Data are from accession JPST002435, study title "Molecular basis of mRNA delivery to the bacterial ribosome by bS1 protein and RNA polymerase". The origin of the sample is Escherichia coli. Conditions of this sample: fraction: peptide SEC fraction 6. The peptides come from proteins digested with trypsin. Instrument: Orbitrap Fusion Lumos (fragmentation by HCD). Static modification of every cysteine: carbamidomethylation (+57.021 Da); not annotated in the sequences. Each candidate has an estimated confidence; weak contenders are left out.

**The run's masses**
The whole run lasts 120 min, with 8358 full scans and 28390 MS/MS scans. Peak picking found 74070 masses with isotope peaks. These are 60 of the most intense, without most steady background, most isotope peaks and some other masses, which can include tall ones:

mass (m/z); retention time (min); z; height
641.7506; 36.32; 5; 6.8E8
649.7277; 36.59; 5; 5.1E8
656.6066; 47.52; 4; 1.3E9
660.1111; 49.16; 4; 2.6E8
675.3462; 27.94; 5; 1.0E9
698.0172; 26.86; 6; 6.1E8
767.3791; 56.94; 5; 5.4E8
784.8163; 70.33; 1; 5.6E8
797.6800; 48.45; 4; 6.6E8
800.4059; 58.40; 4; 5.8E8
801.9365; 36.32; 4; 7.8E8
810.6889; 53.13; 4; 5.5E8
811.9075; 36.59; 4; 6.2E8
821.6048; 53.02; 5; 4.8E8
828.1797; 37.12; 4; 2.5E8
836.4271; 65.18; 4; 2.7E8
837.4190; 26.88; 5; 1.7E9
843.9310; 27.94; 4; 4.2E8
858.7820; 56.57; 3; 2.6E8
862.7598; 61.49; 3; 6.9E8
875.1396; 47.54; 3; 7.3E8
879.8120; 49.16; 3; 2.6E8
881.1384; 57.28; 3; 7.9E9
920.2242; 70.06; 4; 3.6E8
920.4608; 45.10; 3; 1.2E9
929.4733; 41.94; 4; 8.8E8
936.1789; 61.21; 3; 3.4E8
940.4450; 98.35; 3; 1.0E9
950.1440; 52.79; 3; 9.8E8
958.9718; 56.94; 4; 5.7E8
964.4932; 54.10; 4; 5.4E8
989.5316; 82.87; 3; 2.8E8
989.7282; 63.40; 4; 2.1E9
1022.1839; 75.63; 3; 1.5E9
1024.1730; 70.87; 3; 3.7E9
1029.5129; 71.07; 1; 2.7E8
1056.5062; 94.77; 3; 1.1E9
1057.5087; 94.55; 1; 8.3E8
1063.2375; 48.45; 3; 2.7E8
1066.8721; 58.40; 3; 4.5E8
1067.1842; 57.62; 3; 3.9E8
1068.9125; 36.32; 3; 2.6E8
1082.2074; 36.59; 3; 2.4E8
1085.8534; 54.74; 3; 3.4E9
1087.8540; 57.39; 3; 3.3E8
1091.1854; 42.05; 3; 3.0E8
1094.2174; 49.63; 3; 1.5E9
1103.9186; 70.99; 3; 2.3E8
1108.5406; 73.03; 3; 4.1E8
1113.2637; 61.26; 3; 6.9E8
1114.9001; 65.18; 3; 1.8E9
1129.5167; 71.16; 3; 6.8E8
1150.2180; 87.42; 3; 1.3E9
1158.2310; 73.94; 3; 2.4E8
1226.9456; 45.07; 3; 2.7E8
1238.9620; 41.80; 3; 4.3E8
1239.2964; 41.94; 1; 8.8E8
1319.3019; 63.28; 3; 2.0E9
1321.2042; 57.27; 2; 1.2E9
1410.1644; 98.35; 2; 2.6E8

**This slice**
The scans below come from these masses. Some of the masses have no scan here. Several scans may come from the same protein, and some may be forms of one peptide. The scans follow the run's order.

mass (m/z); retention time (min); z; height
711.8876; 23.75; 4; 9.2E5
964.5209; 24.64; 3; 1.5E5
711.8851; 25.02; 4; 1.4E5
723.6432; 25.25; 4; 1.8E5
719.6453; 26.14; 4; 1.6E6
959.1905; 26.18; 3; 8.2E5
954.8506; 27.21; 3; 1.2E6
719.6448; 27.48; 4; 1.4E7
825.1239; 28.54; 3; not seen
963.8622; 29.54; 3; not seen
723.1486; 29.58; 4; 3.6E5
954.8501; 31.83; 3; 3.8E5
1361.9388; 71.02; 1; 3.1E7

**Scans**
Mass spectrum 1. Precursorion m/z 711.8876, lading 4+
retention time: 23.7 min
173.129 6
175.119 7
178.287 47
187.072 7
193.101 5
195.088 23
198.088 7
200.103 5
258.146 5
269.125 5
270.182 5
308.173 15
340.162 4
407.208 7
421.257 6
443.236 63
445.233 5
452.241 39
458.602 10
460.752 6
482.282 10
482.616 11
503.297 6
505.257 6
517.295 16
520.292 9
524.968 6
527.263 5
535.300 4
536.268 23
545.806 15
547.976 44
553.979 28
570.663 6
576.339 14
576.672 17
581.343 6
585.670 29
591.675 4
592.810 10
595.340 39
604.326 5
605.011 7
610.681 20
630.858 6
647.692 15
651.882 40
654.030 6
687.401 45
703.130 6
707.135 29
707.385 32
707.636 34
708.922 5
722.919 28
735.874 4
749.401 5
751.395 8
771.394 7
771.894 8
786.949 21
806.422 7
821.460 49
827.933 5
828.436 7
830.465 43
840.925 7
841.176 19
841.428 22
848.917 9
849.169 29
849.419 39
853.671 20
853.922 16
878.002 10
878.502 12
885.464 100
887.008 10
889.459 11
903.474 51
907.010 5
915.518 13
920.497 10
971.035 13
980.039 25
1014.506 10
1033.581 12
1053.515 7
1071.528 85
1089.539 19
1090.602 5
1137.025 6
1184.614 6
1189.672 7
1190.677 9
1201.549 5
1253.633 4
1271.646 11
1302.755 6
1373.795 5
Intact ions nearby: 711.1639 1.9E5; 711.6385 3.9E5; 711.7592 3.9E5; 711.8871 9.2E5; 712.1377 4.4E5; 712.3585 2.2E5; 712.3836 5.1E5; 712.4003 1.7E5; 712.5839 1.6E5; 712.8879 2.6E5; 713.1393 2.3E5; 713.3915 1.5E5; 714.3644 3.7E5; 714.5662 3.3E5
Annotated peaks: no ion series assigned
Putative peptide: no peptide assigned

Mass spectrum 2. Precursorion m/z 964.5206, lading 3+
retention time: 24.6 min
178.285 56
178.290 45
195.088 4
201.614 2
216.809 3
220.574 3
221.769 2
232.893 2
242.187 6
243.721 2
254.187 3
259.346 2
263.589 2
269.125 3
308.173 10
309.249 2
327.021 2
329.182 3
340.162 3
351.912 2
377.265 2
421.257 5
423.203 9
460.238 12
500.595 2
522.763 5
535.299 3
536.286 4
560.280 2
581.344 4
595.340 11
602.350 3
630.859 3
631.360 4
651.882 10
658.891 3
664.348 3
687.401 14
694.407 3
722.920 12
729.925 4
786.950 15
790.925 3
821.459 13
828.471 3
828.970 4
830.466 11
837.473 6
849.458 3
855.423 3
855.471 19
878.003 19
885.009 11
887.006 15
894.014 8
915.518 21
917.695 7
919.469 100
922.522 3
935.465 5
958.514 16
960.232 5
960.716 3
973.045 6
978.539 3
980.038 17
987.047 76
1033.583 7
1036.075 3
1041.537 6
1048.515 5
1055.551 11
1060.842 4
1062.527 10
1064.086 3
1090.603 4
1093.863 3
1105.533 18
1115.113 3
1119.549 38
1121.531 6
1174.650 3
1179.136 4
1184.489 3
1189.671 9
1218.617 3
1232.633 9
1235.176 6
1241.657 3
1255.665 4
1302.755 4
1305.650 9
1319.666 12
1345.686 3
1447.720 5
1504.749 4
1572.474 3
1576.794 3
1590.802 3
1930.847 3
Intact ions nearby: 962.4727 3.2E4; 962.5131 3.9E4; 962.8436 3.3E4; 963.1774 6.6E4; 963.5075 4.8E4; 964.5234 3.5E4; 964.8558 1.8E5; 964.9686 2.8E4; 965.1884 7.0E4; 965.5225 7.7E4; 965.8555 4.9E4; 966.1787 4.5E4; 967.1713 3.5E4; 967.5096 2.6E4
Annotated peaks:
y3	423.203
y4	536.286
y5	664.348
y8	919.469
y8++	460.238
y9	1062.527
y10	1119.549
y10++	560.280
y11	1232.633
y12	1319.666
y13	1447.720
y23++	1179.136
b2	195.088
b3	308.173
b4	421.257
b5	535.299
b8	849.458
b10	1033.583
b11	1090.603
b12	1189.671
b12++	595.340
b13	1302.755
b13++	651.882
b14++	687.401
b15++	722.920
b16++	786.950
b17++	830.466
b18++	887.006
b19++	915.518
b20++	987.047
b22++	1064.086
b25++	1235.176
y8-CH4SO	855.471
y9-H2O++	522.763
y10-CH4SO	1055.551
y12-CH4SO	1255.665
b17-H2O++	821.459
b18-H2O++	878.003
b20-NH3++	978.539
parent-H2O+++	958.514
internal-QSI	329.182
Putative peptide: GHIINKGEAIGVIAAQSIGE[+14.0157]PGTQLTM[+15.9949]R (good, 90%)
Source protein: DNA-directed RNA polymerase subunit beta' (rpoC, P0A8T8)

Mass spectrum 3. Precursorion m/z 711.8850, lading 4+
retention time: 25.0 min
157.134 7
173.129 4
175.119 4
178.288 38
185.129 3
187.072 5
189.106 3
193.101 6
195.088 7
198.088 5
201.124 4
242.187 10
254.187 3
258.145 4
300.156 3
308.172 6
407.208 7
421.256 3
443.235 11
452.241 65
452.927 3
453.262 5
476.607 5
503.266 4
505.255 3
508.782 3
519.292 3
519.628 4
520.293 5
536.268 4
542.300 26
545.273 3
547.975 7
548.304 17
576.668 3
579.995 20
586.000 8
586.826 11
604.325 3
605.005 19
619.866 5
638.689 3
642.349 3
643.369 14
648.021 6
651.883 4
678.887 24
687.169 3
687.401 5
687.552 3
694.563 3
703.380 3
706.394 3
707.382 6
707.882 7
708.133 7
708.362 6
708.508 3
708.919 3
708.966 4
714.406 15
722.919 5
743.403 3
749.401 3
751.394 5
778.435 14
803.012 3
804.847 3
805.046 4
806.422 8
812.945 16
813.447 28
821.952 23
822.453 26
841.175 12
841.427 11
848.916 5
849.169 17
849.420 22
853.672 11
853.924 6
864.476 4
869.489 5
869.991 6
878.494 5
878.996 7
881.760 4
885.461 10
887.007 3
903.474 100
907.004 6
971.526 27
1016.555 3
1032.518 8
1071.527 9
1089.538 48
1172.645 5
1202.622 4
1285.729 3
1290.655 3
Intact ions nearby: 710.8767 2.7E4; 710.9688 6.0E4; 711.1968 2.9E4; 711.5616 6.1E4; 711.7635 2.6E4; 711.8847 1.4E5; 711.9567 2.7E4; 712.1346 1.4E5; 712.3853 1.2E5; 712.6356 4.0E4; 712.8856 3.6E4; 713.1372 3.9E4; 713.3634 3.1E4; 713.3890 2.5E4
Relative to scan 2, this peptide measures about 47.03 Da lighter. The peaks in common include scan 2's b2, b3 and b4.
Annotated peaks:
y1	175.119
y3	407.208
y4	520.293
y6	749.401
y7	806.422
y9	1032.518
y10	1089.538
y10++	545.273
y11	1202.622
b2	195.088
b3	308.172
b4	421.256
b9	903.474
b9++	452.241
b10	1016.555
b10++	508.782
b12	1172.645
b12++	586.826
b13	1285.729
b13++	643.369
b14++	678.887
b14+++	452.927
b15++	714.406
b15+++	476.607
b16++	778.435
b16+++	519.292
b17++	821.952
b17+++	548.304
b18++	878.494
b18+++	586.000
b19++	907.004
b19+++	605.005
b20++	971.526
b20+++	648.021
b25+++	813.447
y4-NH3	503.266
y10-H2O	1071.527
y10-H2O++	536.268
b9-H2O	885.461
b9-H2O++	443.235
b17-H2O++	812.945
b18-H2O++	869.489
parent-H2O++++	707.382
internal-AI-CO	157.134
internal-SI-CO	173.129
internal-AI	185.129
internal-GE	187.072
internal-SI	201.124
internal-SIG	258.145
internal-IGE	300.156
b14+++ isotope	453.262
b16+++ isotope	519.628
b17++ isotope	822.453
b18-H2O++ isotope	869.991
b18++ isotope	878.996
Putative peptide: GHIIN[-17.0265]KGEAIGVIAAQSIGEPGTQLTMR (fair, 65%)
Source protein: DNA-directed RNA polymerase subunit beta' (rpoC, P0A8T8), if the peptide is right

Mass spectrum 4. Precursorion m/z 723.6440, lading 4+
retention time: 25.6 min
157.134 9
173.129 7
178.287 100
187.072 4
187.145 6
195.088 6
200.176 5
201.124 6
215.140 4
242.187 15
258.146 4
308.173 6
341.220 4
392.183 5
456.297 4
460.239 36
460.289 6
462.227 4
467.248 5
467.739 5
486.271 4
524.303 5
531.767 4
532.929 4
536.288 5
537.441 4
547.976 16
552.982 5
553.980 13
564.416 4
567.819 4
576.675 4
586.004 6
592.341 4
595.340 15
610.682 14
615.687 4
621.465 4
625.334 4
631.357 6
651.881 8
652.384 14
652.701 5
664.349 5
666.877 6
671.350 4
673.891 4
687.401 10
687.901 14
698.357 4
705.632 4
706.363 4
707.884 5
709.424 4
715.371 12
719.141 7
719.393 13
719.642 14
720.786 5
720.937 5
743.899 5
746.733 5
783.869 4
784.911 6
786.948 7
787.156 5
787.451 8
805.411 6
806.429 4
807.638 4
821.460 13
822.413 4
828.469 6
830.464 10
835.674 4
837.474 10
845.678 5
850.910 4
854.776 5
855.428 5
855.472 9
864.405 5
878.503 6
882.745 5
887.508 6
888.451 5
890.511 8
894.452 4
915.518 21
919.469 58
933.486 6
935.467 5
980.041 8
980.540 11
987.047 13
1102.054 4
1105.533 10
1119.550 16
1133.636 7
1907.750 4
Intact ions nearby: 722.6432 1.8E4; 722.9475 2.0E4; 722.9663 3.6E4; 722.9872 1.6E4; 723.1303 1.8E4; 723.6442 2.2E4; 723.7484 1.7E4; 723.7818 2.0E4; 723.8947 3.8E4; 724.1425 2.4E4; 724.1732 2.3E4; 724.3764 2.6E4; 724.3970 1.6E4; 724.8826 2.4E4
Annotated peaks:
y4	536.288
y5	664.349
y7	822.413
y8	919.469
y8++	460.239
y9++	531.767
y10	1119.550
b2	195.088
b3	308.173
b12++	595.340
b13++	651.881
b14++	687.401
b16++	786.948
b17++	830.464
b17+++	553.980
b19++	915.518
b19+++	610.682
b20++	987.047
y8-CH4SO	855.472
b17-H2O++	821.460
parent-H2O++++	719.141
parent-NH3++++	719.393
internal-SIG	258.146
internal-IIN	341.220
b14++ isotope	687.901
parent-NH3++++ isotope	719.642
b16++ isotope	787.451
Putative peptide: GHIINKGEAIGVIAAQSIGE[+14.0157]PGTQLTM[+15.9949]R (tentative, 40%)
Source protein: DNA-directed RNA polymerase subunit beta' (rpoC, P0A8T8), if the peptide is right

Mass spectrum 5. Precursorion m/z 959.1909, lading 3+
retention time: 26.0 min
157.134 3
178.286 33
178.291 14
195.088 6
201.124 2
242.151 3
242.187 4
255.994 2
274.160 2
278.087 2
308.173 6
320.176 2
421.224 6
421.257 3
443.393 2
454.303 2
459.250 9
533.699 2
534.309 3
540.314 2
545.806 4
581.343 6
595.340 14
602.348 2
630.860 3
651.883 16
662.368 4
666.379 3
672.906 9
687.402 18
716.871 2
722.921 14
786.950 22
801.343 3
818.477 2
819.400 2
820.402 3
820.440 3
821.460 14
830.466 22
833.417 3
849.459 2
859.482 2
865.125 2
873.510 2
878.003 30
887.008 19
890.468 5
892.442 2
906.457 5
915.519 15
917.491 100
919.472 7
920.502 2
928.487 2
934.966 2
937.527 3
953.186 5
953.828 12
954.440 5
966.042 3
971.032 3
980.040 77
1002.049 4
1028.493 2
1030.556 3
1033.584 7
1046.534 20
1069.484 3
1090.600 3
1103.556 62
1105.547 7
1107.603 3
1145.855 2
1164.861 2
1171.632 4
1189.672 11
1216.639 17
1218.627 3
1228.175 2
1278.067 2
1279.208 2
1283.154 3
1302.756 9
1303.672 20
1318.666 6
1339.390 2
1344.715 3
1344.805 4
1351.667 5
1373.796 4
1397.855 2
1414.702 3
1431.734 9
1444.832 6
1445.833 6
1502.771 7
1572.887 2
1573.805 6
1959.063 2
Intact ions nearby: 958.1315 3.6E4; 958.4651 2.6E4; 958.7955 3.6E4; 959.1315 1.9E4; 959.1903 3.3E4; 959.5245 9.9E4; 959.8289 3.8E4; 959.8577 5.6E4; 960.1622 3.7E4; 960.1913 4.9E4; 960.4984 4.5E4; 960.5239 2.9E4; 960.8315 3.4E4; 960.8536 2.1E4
Compared with scan 2, this peptide measures about 15.99 Da lighter. The peaks in common include scan 2's b13, b13++, b14++, b15++, b16++, b17++, b18++ and b19++. Shifted by that mass: scan 2's y9 to 1046.534, y10 to 1103.556, y11 to 1216.639, y12 to 1303.672, y13 to 1431.734.
Annotated peaks:
y2	320.176
y3	421.224
y4	534.309
y5	662.368
y7	820.440
y8	917.491
y8++	459.250
y9	1046.534
y10	1103.556
y11	1216.639
y12	1303.672
y13	1431.734
y14	1502.771
y15	1573.805
b2	195.088
b3	308.173
b4	421.257
b8	849.459
b9	920.502
b10	1033.584
b11	1090.600
b11++	545.806
b12	1189.672
b12++	595.340
b13	1302.756
b13++	651.883
b14	1373.796
b14++	687.402
b15	1444.832
b15++	722.921
b16	1572.887
b16++	786.950
b17++	830.466
b18++	887.008
b19++	915.519
b20	1959.063
b20++	980.040
b23++	1107.603
b24++	1171.632
b25++	1228.175
y13-NH3	1414.702
b17-H2O++	821.460
b18-H2O++	878.003
b20-H2O++	971.032
parent-H2O+++	953.186
internal-SI	201.124
internal-QL	242.151
b15 isotope	1445.833
Putative peptide: GHIINKGEAIGVIAAQSIGEPGTQLTMR[+14.0157] (good, 85%)
Source protein: DNA-directed RNA polymerase subunit beta' (rpoC, P0A8T8)

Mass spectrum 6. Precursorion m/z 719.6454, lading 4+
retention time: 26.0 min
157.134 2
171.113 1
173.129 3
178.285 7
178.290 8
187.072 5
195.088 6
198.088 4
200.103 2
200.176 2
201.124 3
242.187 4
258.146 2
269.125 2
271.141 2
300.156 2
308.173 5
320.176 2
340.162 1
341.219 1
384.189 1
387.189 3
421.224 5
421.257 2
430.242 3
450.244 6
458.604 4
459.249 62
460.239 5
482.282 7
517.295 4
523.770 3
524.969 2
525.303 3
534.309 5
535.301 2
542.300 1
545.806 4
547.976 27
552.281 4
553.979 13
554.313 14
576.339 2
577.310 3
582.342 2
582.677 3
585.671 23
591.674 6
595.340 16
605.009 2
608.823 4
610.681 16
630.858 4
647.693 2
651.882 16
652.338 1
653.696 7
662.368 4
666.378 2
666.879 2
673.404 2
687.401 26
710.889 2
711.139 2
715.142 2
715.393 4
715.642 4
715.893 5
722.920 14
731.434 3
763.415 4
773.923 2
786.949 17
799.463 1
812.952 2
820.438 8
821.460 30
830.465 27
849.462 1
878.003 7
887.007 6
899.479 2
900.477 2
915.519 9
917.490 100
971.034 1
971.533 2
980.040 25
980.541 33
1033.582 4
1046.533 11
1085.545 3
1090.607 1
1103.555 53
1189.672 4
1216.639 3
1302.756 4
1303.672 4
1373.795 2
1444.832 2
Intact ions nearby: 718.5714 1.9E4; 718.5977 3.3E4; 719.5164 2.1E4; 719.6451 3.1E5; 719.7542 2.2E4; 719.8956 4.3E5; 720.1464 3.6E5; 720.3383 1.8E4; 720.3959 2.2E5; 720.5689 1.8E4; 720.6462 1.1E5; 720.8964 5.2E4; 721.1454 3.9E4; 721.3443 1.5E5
The same neutral mass as scan 5, in a different charge state and at about the same time. The peaks in common include scan 5's y5, y7, y8, y8++, y9, y10, y11 and y12.
Annotated peaks:
y2	320.176
y3	421.224
y4	534.309
y5	662.368
y6	763.415
y7	820.438
y8	917.490
y8++	459.249
y9	1046.533
y9++	523.770
y10	1103.555
y10++	552.281
y11	1216.639
y11++	608.823
y12	1303.672
y12++	652.338
b2	195.088
b3	308.173
b4	421.257
b5	535.301
b8	849.462
b10	1033.582
b10++	517.295
b11	1090.607
b11++	545.806
b12	1189.672
b12++	595.340
b13	1302.756
b13++	651.882
b14	1373.795
b14++	687.401
b14+++	458.604
b15	1444.832
b15++	722.920
b15+++	482.282
b16++	786.949
b16+++	524.969
b17++	830.465
b17+++	553.979
b18++	887.007
b18+++	591.674
b19++	915.519
b19+++	610.681
b20++	980.040
b20+++	653.696
y8-H2O	899.479
y8-H2O++	450.244
y10-H2O	1085.545
b17-H2O++	821.460
b18-H2O++	878.003
b20-H2O++	971.034
b20-NH3++	971.533
parent-H2O++++	715.142
parent-NH3++++	715.393
internal-IG	171.113
internal-SI-CO	173.129
internal-GE	187.072
internal-AQ	200.103
internal-SI	201.124
internal-SIG	258.146
internal-AAQ	271.141
internal-IGE	300.156
internal-IIN	341.219
internal-PGTQ	384.189
internal-SIGE	387.189
b16+++ isotope	525.303
b17+++ isotope	554.313
parent-NH3++++ isotope	715.642
parent-NH3++++ 2nd isotope	715.893
b20++ isotope	980.541
Putative peptide: GHIINKGEAIGVIAAQSIGEPGTQLTMR[+14.0157] (good, 85%)
Source protein: DNA-directed RNA polymerase subunit beta' (rpoC, P0A8T8)

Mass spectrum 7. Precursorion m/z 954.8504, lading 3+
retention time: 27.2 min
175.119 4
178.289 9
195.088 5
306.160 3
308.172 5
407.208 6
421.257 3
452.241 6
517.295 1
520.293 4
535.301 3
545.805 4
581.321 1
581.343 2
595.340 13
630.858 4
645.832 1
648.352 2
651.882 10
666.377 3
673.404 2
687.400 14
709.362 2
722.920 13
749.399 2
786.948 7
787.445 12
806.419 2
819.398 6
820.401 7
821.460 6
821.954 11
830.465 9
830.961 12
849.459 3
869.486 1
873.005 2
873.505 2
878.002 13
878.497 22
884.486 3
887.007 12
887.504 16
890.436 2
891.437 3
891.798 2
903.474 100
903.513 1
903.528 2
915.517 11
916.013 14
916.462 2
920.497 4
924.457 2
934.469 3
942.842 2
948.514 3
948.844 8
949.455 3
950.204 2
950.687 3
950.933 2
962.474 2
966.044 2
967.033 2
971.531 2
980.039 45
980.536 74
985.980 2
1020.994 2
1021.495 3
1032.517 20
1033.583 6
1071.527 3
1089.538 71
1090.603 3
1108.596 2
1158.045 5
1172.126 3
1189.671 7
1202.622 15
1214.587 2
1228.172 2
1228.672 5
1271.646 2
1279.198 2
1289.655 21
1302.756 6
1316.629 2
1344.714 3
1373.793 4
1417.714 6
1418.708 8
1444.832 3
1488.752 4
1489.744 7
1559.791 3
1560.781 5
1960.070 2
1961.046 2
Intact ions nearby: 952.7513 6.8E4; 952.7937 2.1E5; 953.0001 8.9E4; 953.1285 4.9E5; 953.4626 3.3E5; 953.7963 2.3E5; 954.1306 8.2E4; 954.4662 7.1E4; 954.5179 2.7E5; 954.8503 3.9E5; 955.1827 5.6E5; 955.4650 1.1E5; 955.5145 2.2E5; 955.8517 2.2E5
Annotated peaks:
y1	175.119
y2	306.160
y3	407.208
y4	520.293
y5	648.352
y6	749.399
y7	806.419
y8	903.474
y8++	452.241
y9	1032.517
y10	1089.538
y11	1202.622
y12	1289.655
y13	1417.714
y13++	709.362
y14	1488.752
y15	1559.791
y19++	971.531
b2	195.088
b3	308.172
b4	421.257
b5	535.301
b8	849.459
b9	920.497
b10	1033.583
b10++	517.295
b11	1090.603
b11++	545.805
b12	1189.671
b12++	595.340
b13	1302.756
b13++	651.882
b14	1373.793
b14++	687.400
b15	1444.832
b15++	722.920
b16++	786.948
b17++	830.465
b18++	887.007
b19++	915.517
b20++	980.039
b25++	1228.172
y10-H2O	1071.527
y12-H2O	1271.646
b17-H2O++	821.460
b17-NH3++	821.954
b18-H2O++	878.002
b18-NH3++	878.497
parent-H2O+++	948.514
parent-NH3+++	948.844
b16++ isotope	787.445
b17++ isotope	830.961
b18++ isotope	887.504
b19++ isotope	916.013
b20++ isotope	980.536
b25++ isotope	1228.672
y13 isotope	1418.708
y14 isotope	1489.744
y15 isotope	1560.781
Putative peptide: GHIINKGEAIGVIAAQSIGEPGTQLTMR at M+1 (good, 90%)
Source protein: DNA-directed RNA polymerase subunit beta' (rpoC, P0A8T8)

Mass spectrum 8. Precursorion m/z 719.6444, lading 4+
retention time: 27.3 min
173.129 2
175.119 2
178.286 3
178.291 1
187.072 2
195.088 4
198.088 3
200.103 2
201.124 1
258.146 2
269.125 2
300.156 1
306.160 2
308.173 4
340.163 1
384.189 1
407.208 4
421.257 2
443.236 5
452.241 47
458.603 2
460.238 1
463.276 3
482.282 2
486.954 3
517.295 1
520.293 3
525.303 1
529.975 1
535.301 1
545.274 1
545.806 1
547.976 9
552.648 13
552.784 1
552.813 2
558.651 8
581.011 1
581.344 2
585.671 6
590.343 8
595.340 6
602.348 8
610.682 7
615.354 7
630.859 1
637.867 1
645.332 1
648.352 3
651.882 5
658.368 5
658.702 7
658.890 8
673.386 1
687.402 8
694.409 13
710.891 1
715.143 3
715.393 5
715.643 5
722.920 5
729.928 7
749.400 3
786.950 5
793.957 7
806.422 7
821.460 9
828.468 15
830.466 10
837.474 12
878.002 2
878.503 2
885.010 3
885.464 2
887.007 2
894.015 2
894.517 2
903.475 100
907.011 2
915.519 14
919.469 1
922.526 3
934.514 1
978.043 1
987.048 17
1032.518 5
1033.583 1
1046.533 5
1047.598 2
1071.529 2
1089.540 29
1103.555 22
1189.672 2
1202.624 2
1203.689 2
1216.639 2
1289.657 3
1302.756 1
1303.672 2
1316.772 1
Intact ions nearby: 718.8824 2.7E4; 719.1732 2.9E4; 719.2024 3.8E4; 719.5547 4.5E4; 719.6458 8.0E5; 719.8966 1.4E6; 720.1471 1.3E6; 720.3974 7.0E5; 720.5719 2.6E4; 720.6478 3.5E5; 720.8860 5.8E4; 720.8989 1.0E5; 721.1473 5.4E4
Same neutral mass as scan 5, at another charge. A modification may sit on another residue here, which would move the fragments between the two sites. The peaks in common include scan 5's b2, b3 and b4.
Annotated peaks:
y1	175.119
y2	306.160
y3	407.208
y4	520.293
y5	648.352
y6	749.400
y7	806.422
y8	903.475
y8++	452.241
y9	1032.518
y10	1089.540
y10++	545.274
y11	1202.624
y12	1289.657
y12++	645.332
b2	195.088
b3	308.173
b4	421.257
b5	535.301
b9	934.514
b10	1047.598
b11++	552.813
b12	1203.689
b12++	602.348
b13	1316.772
b13++	658.890
b14++	694.409
b14+++	463.276
b15++	729.928
b15+++	486.954
b16++	793.957
b17++	837.474
b17+++	558.651
b18++	894.015
b19++	922.526
b19+++	615.354
b20++	987.048
b20+++	658.368
y8-H2O	885.464
y8-H2O++	443.236
y10-H2O	1071.529
b5-H2O	517.295
b17-H2O++	828.468
b18-H2O++	885.010
b20-H2O++	978.043
parent-H2O++++	715.143
parent-NH3++++	715.393
internal-SI-CO	173.129
internal-GE	187.072
internal-AQ	200.103
internal-SI	201.124
internal-SIG	258.146
internal-IGE	300.156
internal-PGTQ	384.189
b20+++ isotope	658.702
parent-NH3++++ isotope	715.643
b18++ isotope	894.517
Putative peptide: GHIINKGE[+14.0157]AIGVIAAQSIGEPGTQLTMR (fair, 70%) / GHIINK[+14.0157]GEAIGVIAAQSIGEPGTQLTMR (speculative, 10%)
Source protein: DNA-directed RNA polymerase subunit beta' (rpoC, P0A8T8)

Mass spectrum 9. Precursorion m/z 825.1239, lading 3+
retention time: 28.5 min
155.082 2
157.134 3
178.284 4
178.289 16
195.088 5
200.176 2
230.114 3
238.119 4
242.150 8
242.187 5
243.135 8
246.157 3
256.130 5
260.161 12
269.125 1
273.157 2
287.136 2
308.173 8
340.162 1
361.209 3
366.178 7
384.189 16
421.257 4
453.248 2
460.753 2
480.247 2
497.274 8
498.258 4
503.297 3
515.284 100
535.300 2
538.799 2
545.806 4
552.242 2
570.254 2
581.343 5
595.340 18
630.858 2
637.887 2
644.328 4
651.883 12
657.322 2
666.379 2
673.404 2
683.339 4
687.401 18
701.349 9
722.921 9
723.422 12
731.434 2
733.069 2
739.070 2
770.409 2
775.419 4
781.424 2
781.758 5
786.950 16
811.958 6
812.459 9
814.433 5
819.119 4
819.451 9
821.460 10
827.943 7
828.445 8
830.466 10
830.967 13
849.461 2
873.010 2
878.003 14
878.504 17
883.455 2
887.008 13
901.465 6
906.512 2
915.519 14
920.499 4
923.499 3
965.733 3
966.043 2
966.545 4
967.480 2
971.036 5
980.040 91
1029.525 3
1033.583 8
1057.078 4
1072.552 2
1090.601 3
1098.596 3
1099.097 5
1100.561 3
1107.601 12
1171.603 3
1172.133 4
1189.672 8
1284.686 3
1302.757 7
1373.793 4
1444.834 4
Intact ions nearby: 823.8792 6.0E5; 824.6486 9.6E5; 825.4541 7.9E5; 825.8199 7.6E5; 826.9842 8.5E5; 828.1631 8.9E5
Against scan 5, this peptide measures about 402.20 Da lighter. The peaks in common include that scan's b15, b15++, b16++, b17++, b18++, b19++, b20++ and b23++. Moved by the same mass: that scan's y5 to 260.161 (y2 here), y8 to 515.284 (y5 here), y9 to 644.328 (y6 here), y10 to 701.349 (y7 here), y11 to 814.433 (y8 here).
Annotated peaks:
y2	260.161
y3	361.209
y5	515.284
y6	644.328
y7	701.349
y8	814.433
y9	901.465
y10	1029.525
y11	1100.561
y12	1171.603
y13	1284.686
b2	195.088
b3	308.173
b4	421.257
b5	535.300
b8	849.461
b9	920.499
b9++	460.753
b10	1033.583
b11	1090.601
b11++	545.806
b12	1189.672
b12++	595.340
b13	1302.757
b13++	651.883
b14	1373.793
b14++	687.401
b15	1444.834
b15++	722.921
b16++	786.950
b17++	830.466
b18++	887.008
b19++	915.519
b20++	980.040
b22++	1057.078
b23++	1107.601
y2-H2O	242.150
y2-NH3	243.135
y5-H2O	497.274
y5-NH3	498.258
y7-H2O	683.339
y9-H2O	883.455
b17-H2O++	821.460
b18-H2O++	878.003
b19-H2O++	906.512
b20-H2O++	971.036
b23-H2O++	1098.596
b23-NH3++	1099.097
parent-H2O+++	819.119
parent-NH3+++	819.451
internal-PG	155.082
internal-TQ	230.114
internal-PGT-H2O	238.119
internal-PGT	256.130
internal-AQS-H2O	269.125
internal-AQS	287.136
internal-PGTQ	384.189
b15++ isotope	723.422
b17++ isotope	830.967
b18-H2O++ isotope	878.504
Putative peptide: GHIINKGEAIGVIAAQSIGEPGTQL (firm, 99%)
Source protein: DNA-directed RNA polymerase subunit beta' (rpoC, P0A8T8)

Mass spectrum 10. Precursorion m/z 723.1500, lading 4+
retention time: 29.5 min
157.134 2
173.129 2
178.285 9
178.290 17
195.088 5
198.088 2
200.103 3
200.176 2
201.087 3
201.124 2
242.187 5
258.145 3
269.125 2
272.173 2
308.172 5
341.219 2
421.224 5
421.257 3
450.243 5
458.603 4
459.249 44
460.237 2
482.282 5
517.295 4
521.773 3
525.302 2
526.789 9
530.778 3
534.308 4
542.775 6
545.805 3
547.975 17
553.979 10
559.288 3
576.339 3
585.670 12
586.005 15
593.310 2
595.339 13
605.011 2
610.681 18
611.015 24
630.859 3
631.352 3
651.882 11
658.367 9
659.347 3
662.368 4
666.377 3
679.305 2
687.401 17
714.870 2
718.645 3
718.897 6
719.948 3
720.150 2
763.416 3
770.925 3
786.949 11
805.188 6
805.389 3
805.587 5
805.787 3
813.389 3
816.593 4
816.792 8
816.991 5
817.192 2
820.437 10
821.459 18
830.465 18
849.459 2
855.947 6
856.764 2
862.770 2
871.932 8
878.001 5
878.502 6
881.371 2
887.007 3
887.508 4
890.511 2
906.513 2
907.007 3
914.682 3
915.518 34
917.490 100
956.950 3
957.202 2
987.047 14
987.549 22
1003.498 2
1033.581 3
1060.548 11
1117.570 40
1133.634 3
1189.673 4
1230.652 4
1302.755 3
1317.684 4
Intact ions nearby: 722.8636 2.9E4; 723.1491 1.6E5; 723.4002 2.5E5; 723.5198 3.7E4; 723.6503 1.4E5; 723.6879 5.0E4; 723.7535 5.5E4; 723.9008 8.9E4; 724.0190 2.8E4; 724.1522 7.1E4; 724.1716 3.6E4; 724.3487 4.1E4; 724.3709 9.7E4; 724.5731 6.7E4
Against scan 6, this peptide measures about 14.02 Da heavier. Recurring here: scan 6's b19+++, y3, y4, y5, y6, y7, y8 and y8++. Moved by the same mass, divided by the ion's charge: scan 6's b20++ to 987.047, b20+++ to 658.367, y9 to 1060.548, y9++ to 530.778, y10 to 1117.570.
Annotated peaks:
y3	421.224
y4	534.308
y5	662.368
y6	763.416
y7	820.437
y8	917.490
y8++	459.249
y9	1060.548
y9++	530.778
y10	1117.570
y10++	559.288
y11	1230.652
y12	1317.684
y12++	659.347
b2	195.088
b3	308.172
b4	421.257
b8	849.459
b10	1033.581
b10++	517.295
b11++	545.805
b12	1189.673
b12++	595.339
b13	1302.755
b13++	651.882
b14++	687.401
b14+++	458.603
b15+++	482.282
b16++	786.949
b17++	830.465
b17+++	553.979
b18++	887.007
b19++	915.518
b19+++	610.681
b20++	987.047
b20+++	658.367
y8-H2O++	450.243
y9-H2O++	521.773
y13-NH3++	714.870
b17-H2O++	821.459
b18-H2O++	878.001
b18-NH3++	878.502
b19-H2O++	906.513
b19-NH3++	907.007
parent-H2O++++	718.645
parent-NH3++++	718.897
internal-SI-CO	173.129
internal-AQ	200.103
internal-EA	201.087
internal-SI	201.124
internal-SIG	258.145
internal-IIN	341.219
b19+++ isotope	611.015
b18++ isotope	887.508
b20++ isotope	987.549
Putative peptide: GHIINKGEAIGVIAAQSIGE[+14.0157]PGTQLTMR[+14.0157] (good, 90%)
Source protein: DNA-directed RNA polymerase subunit beta' (rpoC, P0A8T8)

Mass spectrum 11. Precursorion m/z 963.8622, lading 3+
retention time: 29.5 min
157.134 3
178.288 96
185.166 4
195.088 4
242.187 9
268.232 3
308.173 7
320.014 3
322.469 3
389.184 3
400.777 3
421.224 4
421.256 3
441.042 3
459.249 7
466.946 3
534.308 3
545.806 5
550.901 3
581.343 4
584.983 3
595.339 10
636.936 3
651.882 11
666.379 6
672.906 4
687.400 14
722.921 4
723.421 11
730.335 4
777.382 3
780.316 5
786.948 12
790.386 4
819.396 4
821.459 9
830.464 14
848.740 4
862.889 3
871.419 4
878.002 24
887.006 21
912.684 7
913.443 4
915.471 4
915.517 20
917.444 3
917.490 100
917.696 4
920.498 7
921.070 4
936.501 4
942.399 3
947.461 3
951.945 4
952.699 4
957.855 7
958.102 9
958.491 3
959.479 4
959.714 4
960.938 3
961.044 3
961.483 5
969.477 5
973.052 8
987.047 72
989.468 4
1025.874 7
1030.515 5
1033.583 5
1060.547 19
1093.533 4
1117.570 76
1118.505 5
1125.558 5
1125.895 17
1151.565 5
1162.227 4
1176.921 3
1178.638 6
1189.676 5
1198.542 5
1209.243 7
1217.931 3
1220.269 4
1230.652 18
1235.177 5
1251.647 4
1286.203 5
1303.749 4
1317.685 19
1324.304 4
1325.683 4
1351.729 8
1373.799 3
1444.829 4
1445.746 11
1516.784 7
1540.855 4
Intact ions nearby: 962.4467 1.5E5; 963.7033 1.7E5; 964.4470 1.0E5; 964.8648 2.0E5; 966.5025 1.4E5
Same neutral mass as scan 10, in a different charge state and at about the same time. The peaks in common include that scan's y3, y4, y8, y8++, y9, y10, y11 and y12.
Annotated peaks:
y3	421.224
y4	534.308
y8	917.490
y8++	459.249
y9	1060.547
y10	1117.570
y11	1230.652
y12	1317.685
y13	1445.746
y14	1516.784
b2	195.088
b3	308.173
b4	421.256
b9	920.498
b10	1033.583
b11++	545.806
b12	1189.676
b12++	595.339
b13++	651.882
b14	1373.799
b14++	687.400
b15	1444.829
b15++	722.921
b16++	786.948
b17++	830.464
b18++	887.006
b19++	915.517
b20++	987.047
b24++	1178.638
b25++	1235.177
b17-H2O++	821.459
b18-H2O++	878.002
parent-H2O+++	957.855
Putative peptide: GHIINKGEAIGVIAAQSIGE[+14.0157]PGTQLTMR[+14.0157] (good, 90%)
Source protein: DNA-directed RNA polymerase subunit beta' (rpoC, P0A8T8)

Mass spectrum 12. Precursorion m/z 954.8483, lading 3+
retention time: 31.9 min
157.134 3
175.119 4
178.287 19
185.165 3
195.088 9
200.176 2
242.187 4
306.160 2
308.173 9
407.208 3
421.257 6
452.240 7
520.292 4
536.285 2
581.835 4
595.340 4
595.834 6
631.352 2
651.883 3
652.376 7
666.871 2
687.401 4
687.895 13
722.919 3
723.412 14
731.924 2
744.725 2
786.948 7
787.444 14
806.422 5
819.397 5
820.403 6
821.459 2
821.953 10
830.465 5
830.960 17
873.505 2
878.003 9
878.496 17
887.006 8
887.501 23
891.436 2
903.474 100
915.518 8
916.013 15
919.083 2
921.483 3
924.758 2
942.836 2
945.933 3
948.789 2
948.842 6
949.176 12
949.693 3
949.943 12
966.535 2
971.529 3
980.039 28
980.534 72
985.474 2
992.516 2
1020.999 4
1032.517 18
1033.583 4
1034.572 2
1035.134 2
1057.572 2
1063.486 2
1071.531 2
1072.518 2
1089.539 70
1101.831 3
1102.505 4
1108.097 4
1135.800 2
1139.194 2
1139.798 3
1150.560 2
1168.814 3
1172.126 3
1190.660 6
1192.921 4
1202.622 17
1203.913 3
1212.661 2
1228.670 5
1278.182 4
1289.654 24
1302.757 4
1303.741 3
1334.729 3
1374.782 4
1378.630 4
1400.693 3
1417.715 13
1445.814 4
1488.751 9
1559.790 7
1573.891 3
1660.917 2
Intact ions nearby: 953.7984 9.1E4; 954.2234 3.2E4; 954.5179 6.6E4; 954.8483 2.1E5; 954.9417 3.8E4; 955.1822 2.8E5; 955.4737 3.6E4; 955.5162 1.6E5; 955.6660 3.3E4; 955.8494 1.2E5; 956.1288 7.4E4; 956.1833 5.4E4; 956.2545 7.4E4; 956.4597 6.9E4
Relative to scan 5, this peptide measures about 13.03 Da lighter. Shared peaks include that scan's b2, b3 and b4.
Annotated peaks:
y1	175.119
y2	306.160
y3	407.208
y4	520.292
y7	806.422
y8	903.474
y8++	452.240
y9	1032.517
y10	1089.539
y11	1202.622
y12	1289.654
y13	1417.715
y14	1488.751
y15	1559.790
y19++	971.529
y25++	1278.182
y26++	1334.729
b2	195.088
b3	308.173
b4	421.257
b5	536.285
b9	921.483
b10	1034.572
b12	1190.660
b12++	595.834
b13	1303.741
b13++	652.376
b14	1374.782
b14++	687.895
b15	1445.814
b15++	723.412
b16	1573.891
b16++	787.444
b17	1660.917
b17++	830.960
b18++	887.501
b19++	916.013
b20++	980.534
b22++	1057.572
b23++	1108.097
b24++	1172.126
b25++	1228.670
y10-H2O	1071.531
y10-NH3	1072.518
y13-NH3	1400.693
b17-H2O++	821.953
b18-H2O++	878.496
parent-H2O+++	948.842
parent-NH3+++	949.176
Putative peptide: GHIIN[+0.9840]KGEAIGVIAAQSIGEPGTQLTMR (firm, 99%)
Source protein: DNA-directed RNA polymerase subunit beta' (rpoC, P0A8T8)

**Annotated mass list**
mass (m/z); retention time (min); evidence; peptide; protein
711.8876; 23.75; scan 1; unknown; -
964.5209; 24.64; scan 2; GHIINKGEAIGVIAAQSIGE[+14.0157]PGTQLTM[+15.9949]R; rpoC
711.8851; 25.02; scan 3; GHIIN[-17.0265]KGEAIGVIAAQSIGEPGTQLTMR (uncertain); rpoC, if the peptide is right
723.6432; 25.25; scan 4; GHIINKGEAIGVIAAQSIGE[+14.0157]PGTQLTM[+15.9949]R (only a guess); rpoC, if the peptide is right
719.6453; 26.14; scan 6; GHIINKGEAIGVIAAQSIGEPGTQLTMR[+14.0157]; rpoC
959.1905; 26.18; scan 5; GHIINKGEAIGVIAAQSIGEPGTQLTMR[+14.0157]; rpoC
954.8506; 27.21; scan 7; GHIINKGEAIGVIAAQSIGEPGTQLTMR at M+1; rpoC
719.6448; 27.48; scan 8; GHIINKGE[+14.0157]AIGVIAAQSIGEPGTQLTMR (site uncertain); rpoC
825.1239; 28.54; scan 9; GHIINKGEAIGVIAAQSIGEPGTQL; rpoC
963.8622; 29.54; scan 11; GHIINKGEAIGVIAAQSIGE[+14.0157]PGTQLTMR[+14.0157]; rpoC
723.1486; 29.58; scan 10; GHIINKGEAIGVIAAQSIGE[+14.0157]PGTQLTMR[+14.0157]; rpoC
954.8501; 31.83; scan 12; GHIIN[+0.9840]KGEAIGVIAAQSIGEPGTQLTMR; rpoC
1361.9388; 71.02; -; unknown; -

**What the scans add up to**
- Scans 2, 5, 6, 7, 8, 9, 10, 11 and 12: 2 peptides of DNA-directed RNA polymerase subunit beta' (rpoC, P0A8T8). These scans cover residues 906-933 of its 1407 residues. Scans 3 and 4 may belong here too.